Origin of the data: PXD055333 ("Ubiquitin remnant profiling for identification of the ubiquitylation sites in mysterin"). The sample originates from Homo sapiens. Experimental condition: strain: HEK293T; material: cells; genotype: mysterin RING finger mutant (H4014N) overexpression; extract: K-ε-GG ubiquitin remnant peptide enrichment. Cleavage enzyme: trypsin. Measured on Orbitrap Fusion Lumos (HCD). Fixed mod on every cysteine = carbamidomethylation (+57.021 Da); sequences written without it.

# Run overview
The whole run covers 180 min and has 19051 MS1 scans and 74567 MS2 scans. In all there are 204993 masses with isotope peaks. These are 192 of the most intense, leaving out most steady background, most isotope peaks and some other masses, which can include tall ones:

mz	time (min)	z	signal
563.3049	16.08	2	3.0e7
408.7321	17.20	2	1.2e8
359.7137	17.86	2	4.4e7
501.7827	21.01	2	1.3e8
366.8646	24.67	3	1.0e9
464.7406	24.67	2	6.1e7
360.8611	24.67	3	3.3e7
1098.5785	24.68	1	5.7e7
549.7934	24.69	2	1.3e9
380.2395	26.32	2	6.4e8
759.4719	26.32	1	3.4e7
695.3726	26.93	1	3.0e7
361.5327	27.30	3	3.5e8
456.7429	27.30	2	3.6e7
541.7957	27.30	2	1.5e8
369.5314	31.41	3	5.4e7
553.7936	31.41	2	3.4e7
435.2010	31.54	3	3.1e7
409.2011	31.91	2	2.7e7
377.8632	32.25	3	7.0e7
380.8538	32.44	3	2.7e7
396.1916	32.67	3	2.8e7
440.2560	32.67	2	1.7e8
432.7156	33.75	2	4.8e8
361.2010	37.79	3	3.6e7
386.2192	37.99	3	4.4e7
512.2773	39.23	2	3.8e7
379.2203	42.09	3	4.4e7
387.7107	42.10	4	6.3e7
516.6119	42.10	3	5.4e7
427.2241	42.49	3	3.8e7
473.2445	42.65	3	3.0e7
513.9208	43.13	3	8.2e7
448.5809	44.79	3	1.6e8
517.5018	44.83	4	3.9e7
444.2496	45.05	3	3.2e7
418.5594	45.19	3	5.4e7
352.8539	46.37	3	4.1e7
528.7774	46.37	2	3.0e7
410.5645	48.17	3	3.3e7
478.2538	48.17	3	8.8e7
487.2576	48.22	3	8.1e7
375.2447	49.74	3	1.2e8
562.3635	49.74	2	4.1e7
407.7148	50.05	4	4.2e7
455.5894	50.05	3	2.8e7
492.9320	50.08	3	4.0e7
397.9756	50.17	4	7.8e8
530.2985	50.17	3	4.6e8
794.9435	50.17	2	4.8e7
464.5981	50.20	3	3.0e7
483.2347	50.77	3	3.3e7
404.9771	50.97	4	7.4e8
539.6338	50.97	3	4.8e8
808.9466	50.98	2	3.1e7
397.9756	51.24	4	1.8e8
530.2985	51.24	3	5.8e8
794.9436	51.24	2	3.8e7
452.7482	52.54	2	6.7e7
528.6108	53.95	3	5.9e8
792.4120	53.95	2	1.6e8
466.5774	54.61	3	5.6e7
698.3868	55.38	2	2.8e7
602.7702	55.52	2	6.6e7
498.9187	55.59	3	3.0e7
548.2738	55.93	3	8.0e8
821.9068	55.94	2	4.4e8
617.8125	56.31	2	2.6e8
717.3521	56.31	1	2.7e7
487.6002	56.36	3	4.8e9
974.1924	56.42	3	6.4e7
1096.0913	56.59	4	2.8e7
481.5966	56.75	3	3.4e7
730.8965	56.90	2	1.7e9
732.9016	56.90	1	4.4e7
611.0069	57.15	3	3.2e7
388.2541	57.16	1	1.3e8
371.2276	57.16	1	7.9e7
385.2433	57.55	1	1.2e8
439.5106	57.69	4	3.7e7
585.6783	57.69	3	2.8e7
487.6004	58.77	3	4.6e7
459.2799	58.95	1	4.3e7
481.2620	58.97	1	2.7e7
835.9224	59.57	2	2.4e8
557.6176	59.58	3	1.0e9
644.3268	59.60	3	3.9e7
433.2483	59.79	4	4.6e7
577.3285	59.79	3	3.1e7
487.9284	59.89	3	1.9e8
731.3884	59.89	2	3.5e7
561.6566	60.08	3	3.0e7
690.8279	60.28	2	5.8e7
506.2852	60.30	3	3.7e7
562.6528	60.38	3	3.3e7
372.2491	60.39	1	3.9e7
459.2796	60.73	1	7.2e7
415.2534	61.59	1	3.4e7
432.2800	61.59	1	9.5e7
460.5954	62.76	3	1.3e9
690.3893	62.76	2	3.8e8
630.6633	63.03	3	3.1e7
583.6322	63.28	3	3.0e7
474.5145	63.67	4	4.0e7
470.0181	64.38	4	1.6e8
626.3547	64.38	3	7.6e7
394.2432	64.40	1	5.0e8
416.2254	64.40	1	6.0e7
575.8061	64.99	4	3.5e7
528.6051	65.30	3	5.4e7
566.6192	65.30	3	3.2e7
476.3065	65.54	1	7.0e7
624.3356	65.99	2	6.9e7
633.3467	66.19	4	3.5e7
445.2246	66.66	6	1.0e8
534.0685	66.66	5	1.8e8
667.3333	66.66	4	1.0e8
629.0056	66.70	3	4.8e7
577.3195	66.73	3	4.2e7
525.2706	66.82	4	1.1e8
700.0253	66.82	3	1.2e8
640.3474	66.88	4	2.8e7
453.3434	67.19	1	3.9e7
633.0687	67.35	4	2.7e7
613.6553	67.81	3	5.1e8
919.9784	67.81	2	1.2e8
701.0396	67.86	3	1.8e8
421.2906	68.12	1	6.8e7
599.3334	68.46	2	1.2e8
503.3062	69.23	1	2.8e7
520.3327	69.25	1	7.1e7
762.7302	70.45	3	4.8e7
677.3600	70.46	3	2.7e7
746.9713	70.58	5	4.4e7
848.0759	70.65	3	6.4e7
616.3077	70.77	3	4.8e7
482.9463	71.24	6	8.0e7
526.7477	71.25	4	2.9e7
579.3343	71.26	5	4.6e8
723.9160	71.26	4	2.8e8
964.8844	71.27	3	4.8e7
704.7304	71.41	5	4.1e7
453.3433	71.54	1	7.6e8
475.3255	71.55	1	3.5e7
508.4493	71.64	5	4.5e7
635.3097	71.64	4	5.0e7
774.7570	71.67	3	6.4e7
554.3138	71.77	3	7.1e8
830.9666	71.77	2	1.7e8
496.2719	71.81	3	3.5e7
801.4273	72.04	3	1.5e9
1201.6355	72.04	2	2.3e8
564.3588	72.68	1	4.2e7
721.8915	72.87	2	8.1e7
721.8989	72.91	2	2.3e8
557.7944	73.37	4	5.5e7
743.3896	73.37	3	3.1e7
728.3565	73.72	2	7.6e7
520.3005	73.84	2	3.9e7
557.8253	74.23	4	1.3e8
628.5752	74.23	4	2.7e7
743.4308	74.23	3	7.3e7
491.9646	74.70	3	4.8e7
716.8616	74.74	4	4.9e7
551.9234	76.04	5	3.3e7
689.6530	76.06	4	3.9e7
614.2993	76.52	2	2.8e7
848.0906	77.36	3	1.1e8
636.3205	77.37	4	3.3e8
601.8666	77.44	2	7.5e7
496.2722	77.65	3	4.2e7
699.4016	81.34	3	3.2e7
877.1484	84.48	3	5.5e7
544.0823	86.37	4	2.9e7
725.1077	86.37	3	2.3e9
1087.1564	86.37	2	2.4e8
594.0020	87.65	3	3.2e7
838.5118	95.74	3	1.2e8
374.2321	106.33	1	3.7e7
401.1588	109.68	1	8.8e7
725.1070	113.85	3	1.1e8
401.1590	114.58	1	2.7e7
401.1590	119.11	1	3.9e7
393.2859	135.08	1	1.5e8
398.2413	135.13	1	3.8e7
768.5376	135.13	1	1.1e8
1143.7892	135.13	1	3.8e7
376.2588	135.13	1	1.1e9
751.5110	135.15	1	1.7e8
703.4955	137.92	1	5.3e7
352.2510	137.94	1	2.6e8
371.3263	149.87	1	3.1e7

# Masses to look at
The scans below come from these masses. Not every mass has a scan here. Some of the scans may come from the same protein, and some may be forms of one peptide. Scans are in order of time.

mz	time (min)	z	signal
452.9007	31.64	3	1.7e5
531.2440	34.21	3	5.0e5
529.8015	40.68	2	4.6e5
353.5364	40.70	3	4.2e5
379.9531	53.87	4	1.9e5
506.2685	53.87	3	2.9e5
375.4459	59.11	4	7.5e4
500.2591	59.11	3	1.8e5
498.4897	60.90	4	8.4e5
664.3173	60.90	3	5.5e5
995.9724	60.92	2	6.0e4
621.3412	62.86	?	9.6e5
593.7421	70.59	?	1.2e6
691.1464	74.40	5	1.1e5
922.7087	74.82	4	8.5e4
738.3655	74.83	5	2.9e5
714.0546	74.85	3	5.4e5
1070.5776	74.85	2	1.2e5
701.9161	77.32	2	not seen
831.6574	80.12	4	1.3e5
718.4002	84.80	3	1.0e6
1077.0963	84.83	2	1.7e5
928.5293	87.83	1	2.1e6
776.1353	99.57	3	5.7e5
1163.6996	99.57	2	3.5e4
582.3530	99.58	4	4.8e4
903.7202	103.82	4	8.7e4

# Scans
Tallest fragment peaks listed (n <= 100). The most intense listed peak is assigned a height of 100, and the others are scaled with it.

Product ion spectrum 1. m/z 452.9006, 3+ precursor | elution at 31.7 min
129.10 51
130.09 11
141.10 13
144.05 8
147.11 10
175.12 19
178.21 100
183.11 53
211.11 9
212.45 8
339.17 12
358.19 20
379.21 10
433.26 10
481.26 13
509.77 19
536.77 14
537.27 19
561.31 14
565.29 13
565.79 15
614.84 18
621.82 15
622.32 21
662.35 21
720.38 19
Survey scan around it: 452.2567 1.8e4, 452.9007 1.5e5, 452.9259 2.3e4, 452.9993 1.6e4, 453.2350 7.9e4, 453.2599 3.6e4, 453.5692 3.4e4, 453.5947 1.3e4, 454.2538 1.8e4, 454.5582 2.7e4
Assignment: (-17.03)-QVQNK(+114.04)TEKER [98%]
Peak labels:
  175.12 y1
  183.11 a2
  211.11 b2
  339.17 b3
  509.77 y7 2+
  561.31 y4
  565.29 y8-NH3 2+
  565.79 y8-NH3 2+ M+1
  662.35 y5

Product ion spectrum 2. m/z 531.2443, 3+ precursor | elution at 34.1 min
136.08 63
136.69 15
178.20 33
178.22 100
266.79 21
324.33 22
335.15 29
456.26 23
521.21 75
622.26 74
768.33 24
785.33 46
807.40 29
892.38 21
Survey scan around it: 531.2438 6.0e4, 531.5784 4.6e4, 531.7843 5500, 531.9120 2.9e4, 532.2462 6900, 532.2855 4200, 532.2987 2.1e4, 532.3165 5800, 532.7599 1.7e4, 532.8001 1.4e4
Assignment: K(+114.04)DSKYAYTGECR [45%]; or KDSK(+114.04)YAYTGECR [40%]
The doubt is over which residue is modified.
Peak labels (first sequence):
  136.08 imm Y
  335.15 y2
  521.21 y4
  622.26 y5
  785.33 y6
  807.40 b6

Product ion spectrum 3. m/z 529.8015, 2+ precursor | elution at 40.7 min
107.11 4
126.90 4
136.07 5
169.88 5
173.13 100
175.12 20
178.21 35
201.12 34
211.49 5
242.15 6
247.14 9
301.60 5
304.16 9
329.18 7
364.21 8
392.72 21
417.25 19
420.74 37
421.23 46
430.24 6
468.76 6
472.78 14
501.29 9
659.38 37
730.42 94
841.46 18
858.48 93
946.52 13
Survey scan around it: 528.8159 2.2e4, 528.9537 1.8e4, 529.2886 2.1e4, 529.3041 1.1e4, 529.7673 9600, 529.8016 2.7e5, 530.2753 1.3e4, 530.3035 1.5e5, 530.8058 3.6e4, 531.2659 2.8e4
Assignment: SLQAK(+114.04)LER [99%]
Peak labels:
  173.13 a2
  175.12 y1
  201.12 b2
  242.15 LQ internal
  304.16 y2
  329.18 b3
  417.25 y3
  420.74 y6-H2O 2+
  421.23 y6-NH3 2+
  659.38 y4
  730.42 y5
  841.46 y6-NH3
  858.48 y6

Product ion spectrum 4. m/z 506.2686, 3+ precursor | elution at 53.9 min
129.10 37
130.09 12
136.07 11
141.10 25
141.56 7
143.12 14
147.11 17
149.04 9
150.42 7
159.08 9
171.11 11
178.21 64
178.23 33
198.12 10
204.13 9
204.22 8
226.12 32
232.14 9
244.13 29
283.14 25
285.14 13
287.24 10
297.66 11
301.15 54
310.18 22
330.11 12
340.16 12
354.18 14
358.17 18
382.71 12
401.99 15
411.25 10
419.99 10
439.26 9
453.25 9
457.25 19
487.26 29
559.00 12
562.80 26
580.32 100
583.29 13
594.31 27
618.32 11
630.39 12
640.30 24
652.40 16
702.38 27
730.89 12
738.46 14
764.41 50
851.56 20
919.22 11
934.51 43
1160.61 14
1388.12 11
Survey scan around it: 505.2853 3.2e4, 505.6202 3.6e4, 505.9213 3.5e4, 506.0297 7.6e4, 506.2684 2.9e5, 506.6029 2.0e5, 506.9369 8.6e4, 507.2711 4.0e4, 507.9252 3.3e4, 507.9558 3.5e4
Assignment: K(+114.04)DPQGLGLHFYK [99%]
Peak labels:
  129.10 y1-H2O
  130.09 y1-NH3
  136.07 imm Y
  147.11 y1
  283.14 b4-H2O 2+
  297.66 y4 2+
  310.18 y2
  340.16 b2-H2O
  358.17 b2
  382.71 y6 2+
  453.25 b8-H2O 2+
  457.25 y3
  580.32 y10 2+
  583.29 b4
  594.31 y4
  640.30 b5
  764.41 y6
  934.51 y8

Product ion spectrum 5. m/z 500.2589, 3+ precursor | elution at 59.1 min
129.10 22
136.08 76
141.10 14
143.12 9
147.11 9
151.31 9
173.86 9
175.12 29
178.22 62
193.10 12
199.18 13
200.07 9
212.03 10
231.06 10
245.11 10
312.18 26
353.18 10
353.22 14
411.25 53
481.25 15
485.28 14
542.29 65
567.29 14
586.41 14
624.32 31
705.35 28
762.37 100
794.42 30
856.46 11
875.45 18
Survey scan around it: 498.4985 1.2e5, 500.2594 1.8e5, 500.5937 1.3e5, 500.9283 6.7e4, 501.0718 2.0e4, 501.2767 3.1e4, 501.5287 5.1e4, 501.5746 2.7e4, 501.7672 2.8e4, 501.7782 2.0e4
Assignment: K(+114.04)AYFLGYMVHR [99%]
Peak labels:
  136.08 imm Y
  175.12 y1
  312.18 y2
  353.18 y5 2+
  411.25 y3
  542.29 y4
  624.32 b4
  705.35 y5
  762.37 y6
  794.42 b6
  875.45 y7

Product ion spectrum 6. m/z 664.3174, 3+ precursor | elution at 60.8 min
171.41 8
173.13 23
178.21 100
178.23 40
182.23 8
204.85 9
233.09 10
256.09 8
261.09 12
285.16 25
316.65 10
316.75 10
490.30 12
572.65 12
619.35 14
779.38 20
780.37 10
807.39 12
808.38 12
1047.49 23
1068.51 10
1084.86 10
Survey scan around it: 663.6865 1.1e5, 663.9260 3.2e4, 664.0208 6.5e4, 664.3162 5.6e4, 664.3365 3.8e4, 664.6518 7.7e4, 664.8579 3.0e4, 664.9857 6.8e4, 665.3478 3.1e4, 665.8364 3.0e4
Assignment: EMLPHVGVSDFCETK(+114.04)K [85%]
Peak labels:
  233.09 a2
  261.09 b2
  490.30 y3
  619.35 y4
  779.38 y5
  1047.49 b10-H2O

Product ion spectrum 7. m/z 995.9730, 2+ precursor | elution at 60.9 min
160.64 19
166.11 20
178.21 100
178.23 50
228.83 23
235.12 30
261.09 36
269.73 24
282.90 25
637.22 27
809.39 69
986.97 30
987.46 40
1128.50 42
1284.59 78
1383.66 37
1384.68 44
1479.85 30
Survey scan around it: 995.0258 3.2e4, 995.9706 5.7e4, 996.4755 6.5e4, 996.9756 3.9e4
Assignment: EMLPHVGVSDFCETK(+114.04)K [75%]; or EMLPHVGVSDFCETKK(+114.04) [15%]
The doubt is over which residue is modified.
Peak labels (first sequence):
  235.12 PH internal
  261.09 b2
  809.39 y13 2+
  986.97 parent-H2O 2+
  987.46 parent-NH3 2+
  1128.50 y8
  1284.59 y10
  1383.66 y11

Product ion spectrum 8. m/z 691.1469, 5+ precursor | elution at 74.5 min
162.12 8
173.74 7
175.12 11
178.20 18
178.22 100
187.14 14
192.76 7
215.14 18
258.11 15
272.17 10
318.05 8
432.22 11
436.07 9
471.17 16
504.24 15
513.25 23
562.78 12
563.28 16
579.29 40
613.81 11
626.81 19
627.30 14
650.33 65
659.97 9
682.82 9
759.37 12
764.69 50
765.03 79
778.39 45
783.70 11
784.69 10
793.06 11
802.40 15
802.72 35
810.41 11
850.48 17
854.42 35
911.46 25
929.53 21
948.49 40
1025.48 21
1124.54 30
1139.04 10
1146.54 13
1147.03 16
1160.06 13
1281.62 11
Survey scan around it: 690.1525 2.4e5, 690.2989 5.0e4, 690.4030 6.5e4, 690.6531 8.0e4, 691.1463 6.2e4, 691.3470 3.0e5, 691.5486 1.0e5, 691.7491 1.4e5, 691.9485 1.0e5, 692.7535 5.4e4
Assignment: K(+114.04)DPQGLGLHFYKHGEPEEDIVGLQAFQER [75%]; or KDPQGLGLHFYK(+114.04)HGEPEEDIVGLQAFQER [10%]
The doubt is over which residue is modified.
Peak labels (first sequence):
  175.12 y1
  432.22 y3
  471.17 PEED internal
  579.29 y4
  650.33 y5
  764.69 b19 3+
  765.03 b19 3+ M+1
  778.39 y6
  802.40 b20 3+
  802.72 b20 3+ M+1
  810.41 b7
  854.42 b22 3+
  911.46 b15 2+
  948.49 y8
  1146.54 b19 2+

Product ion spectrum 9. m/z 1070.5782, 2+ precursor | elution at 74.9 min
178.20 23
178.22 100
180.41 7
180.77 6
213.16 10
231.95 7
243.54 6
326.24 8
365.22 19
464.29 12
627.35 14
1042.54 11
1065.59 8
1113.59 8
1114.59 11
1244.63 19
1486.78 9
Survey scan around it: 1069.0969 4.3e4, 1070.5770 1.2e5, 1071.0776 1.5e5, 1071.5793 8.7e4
Assignment: VLIAQEK(+114.04)MATNTVYVFAK [99%]
Peak labels:
  213.16 b2
  326.24 b3
  365.22 y3
  464.29 y4
  627.35 y5
  1042.54 y9
  1113.59 y10
  1114.59 y10 M+1
  1244.63 y11
  1486.78 y12

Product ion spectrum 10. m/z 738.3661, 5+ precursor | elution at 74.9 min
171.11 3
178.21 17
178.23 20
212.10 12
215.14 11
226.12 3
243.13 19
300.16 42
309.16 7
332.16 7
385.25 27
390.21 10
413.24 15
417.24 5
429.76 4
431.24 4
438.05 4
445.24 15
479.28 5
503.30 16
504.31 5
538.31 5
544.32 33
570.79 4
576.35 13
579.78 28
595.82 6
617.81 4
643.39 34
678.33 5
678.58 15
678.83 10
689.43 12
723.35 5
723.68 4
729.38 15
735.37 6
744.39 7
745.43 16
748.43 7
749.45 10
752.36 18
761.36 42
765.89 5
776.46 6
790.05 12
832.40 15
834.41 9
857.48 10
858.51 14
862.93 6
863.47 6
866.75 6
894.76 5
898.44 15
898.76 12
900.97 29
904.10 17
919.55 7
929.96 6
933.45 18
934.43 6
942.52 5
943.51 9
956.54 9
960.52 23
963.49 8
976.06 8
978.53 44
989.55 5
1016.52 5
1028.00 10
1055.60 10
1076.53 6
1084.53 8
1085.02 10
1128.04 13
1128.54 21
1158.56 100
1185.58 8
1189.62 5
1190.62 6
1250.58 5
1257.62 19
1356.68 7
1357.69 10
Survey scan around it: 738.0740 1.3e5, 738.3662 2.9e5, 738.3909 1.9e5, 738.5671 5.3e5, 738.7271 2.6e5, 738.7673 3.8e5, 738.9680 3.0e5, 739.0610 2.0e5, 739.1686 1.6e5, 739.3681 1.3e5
Assignment: KPGPPVLSSDPNMLSNEEAGHHFEQMLK(+114.04)LSQR [90%]
Peak labels:
  390.21 y3
  429.76 y6 2+
  503.30 y4
  576.35 b6
  689.43 b7
  723.35 y17 3+
  745.43 y5
  752.36 y18 3+
  765.89 y11 2+
  776.46 b8
  790.05 y19 3+
  858.51 y6
  862.93 y13 2+
  904.10 y22 3+
  960.52 b10-H2O
  978.53 b10
  989.55 y7
  1084.53 y17 2+
  1128.04 y18 2+
  1128.54 y18 2+ M+1
  1189.62 b12
  1190.62 b12 M+1

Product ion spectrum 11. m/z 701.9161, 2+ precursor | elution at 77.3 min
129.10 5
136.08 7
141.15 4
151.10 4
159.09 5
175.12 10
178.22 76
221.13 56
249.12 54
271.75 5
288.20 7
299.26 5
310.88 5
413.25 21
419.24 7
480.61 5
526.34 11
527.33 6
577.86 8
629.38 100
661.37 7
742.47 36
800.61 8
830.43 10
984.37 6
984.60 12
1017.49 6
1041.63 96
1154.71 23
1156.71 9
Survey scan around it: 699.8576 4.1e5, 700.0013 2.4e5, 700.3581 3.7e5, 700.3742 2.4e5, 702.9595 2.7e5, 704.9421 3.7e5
Assignment: TFIGK(+114.04)IPIMLR [99%]
Peak labels:
  175.12 y1
  221.13 a2
  249.12 b2
  288.20 y2
  413.25 IGK(+114.04) internal
  419.24 y3
  526.34 IGK(+114.04)I internal
  577.86 y9 2+
  629.38 y5
  661.37 b5
  742.47 y6
  1041.63 y8
  1154.71 y9

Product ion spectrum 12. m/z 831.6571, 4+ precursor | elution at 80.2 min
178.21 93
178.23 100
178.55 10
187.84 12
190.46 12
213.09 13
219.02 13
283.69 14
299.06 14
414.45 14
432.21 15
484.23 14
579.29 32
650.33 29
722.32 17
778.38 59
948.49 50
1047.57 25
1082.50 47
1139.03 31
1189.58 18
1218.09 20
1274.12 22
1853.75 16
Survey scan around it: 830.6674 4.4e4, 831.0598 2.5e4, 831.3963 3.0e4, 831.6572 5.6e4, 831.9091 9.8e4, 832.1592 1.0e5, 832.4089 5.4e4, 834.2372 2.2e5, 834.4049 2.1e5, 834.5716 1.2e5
Assignment: DPQGLGLHFYK(+114.04)HGEPEEDIVGLQAFQER [60%]
Peak labels:
  579.29 y4
  650.33 y5
  778.38 y6
  948.49 y8
  1047.57 y9
  1082.50 b18 2+
  1139.03 b19 2+

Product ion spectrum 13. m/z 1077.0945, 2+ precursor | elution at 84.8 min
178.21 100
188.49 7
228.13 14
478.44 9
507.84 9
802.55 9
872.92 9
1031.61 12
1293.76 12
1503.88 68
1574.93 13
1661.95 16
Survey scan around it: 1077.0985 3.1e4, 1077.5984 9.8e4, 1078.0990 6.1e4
Assignment: NLTYSAPLYVDITK(+114.04)TVIK [85%]
Peak labels:
  228.13 b2
  1031.61 y8
  1293.76 y10
  1503.88 y12
  1574.93 y13
  1661.95 y14

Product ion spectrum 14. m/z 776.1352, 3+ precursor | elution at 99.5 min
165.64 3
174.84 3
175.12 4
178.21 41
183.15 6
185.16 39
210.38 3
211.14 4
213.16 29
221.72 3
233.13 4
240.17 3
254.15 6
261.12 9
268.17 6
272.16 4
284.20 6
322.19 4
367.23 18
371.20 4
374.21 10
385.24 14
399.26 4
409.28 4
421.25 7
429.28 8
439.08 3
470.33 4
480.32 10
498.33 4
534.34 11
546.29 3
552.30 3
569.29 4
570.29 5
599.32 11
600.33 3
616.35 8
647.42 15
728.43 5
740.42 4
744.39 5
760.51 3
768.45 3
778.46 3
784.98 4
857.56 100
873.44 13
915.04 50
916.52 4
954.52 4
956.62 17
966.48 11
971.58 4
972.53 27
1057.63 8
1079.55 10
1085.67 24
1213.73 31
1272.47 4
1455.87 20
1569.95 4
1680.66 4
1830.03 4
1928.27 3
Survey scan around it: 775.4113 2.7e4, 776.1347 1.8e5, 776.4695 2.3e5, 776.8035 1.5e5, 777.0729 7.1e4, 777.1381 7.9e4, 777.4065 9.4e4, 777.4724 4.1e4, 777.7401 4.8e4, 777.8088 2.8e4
Assignment: IVATLPYIK(+114.04)QEVPIIIVFR [99%]
Peak labels:
  175.12 y1
  183.15 LP-CO internal
  185.16 a2
  211.14 LP internal
  213.16 b2
  233.13 PY-CO internal
  254.15 VAT-H2O internal
  261.12 PY internal
  272.16 VAT internal
  284.20 b3
  322.19 y2
  367.23 b4-H2O
  371.20 K(+114.04)Q internal
  374.21 LPY internal
  385.24 b4
  421.25 y3
  429.28 y7 2+
  470.33 a5
  480.32 b5-H2O
  498.33 b5
  534.34 y4
  599.32 K(+114.04)QEV internal
  616.35 PYIK(+114.04) internal
  647.42 y5
  728.43 y11 2+
  740.42 b7-H2O
  760.51 y6
  784.98 y12 2+
  857.56 y7
  873.44 PYIK(+114.04)QE internal
  915.04 y14 2+
  956.62 y8
  971.58 y15 2+
  1057.63 y17 2+
  1085.67 y9
  1213.73 y10
  1455.87 y11

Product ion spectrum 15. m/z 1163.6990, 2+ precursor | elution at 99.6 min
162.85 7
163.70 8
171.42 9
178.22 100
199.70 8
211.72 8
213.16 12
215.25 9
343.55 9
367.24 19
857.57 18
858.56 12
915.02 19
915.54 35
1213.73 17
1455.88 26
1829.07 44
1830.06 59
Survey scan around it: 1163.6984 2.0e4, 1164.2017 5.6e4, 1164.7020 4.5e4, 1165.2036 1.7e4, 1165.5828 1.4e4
The same neutral mass as scan 14, in a different charge state and at about the same time. Shared peaks include that scan's b2, y7, y10 and y11.
Assignment: IVATLPYIK(+114.04)QEVPIIIVFR [90%]
Peak labels:
  213.16 b2
  367.24 b4-H2O
  857.57 y7
  1213.73 y10
  1455.88 y11
  1829.07 y14
  1830.06 y14 M+1

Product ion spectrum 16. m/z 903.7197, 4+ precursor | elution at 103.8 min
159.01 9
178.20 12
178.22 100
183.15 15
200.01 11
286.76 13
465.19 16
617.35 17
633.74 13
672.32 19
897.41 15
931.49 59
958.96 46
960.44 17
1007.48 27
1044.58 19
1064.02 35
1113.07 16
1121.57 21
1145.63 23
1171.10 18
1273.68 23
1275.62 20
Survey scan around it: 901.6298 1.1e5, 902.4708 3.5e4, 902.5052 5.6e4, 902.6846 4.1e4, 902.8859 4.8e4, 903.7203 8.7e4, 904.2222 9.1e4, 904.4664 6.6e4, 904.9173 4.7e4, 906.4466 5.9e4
Assignment: LAECK(+114.04)LAIIHCAGYSDPILVQTLWQDIIEK [90%]
Peak labels:
  617.35 y5
  931.49 y7
  958.96 b16 2+
  1007.48 b17 2+
  1044.58 y8
  1064.02 b18 2+
  1145.63 y9
  1273.68 y10
  1275.62 b22-H2O 2+

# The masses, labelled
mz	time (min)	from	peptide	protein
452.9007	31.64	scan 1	(-17.03)-QVQNK(+114.04)TEKER	NUP155
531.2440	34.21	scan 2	K(+114.04)DSKYAYTGECR (site uncertain)	POLR2B
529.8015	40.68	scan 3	SLQAK(+114.04)LER	NUP155
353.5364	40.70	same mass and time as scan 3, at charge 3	SLQAK(+114.04)LER	NUP155
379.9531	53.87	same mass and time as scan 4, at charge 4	K(+114.04)DPQGLGLHFYK	NUP155
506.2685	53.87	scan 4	K(+114.04)DPQGLGLHFYK	NUP155
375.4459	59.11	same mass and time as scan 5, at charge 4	K(+114.04)AYFLGYMVHR	POLR2B
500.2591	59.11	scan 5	K(+114.04)AYFLGYMVHR	POLR2B
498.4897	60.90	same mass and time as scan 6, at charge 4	EMLPHVGVSDFCETK(+114.04)K	POLR2B
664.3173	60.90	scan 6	EMLPHVGVSDFCETK(+114.04)K	POLR2B
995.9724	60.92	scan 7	EMLPHVGVSDFCETK(+114.04)K (site uncertain)	POLR2B
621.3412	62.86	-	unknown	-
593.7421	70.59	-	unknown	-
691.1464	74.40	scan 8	K(+114.04)DPQGLGLHFYKHGEPEEDIVGLQAFQER (site uncertain)	NUP155
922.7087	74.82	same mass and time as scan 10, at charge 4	KPGPPVLSSDPNMLSNEEAGHHFEQMLK(+114.04)LSQR	NUP155
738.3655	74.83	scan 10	KPGPPVLSSDPNMLSNEEAGHHFEQMLK(+114.04)LSQR	NUP155
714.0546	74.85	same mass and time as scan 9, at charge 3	VLIAQEK(+114.04)MATNTVYVFAK	POLR2B
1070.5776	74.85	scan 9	VLIAQEK(+114.04)MATNTVYVFAK	POLR2B
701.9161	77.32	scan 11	TFIGK(+114.04)IPIMLR	POLR2B
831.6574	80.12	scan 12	DPQGLGLHFYK(+114.04)HGEPEEDIVGLQAFQER (uncertain)	NUP155, if the peptide is right
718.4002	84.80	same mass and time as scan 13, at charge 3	NLTYSAPLYVDITK(+114.04)TVIK	POLR2B
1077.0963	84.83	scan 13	NLTYSAPLYVDITK(+114.04)TVIK	POLR2B
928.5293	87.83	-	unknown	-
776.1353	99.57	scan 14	IVATLPYIK(+114.04)QEVPIIIVFR	POLR2B
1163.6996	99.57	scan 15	IVATLPYIK(+114.04)QEVPIIIVFR	POLR2B
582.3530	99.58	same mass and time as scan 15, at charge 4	IVATLPYIK(+114.04)QEVPIIIVFR	POLR2B
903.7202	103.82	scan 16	LAECK(+114.04)LAIIHCAGYSDPILVQTLWQDIIEK	NUP155

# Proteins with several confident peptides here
- Scans 1, 3, 4, 8, 10 and 16: 6 peptides of Nuclear pore complex protein Nup155 (NUP155, O75694). These scans cover residues 886-895, 940-968, 998-1029, 1198-1227 and 1382-1389 of its 1391 residues. Scan 12 may belong here too.
- Scans 2, 5, 6, 7, 9, 11, 13, 14 and 15: 7 peptides of DNA-directed RNA polymerase II subunit RPB2 (POLR2B, P30876). These scans cover residues 117-134, 147-157, 193-222, 256-274 and 346-371 of its 1174 residues.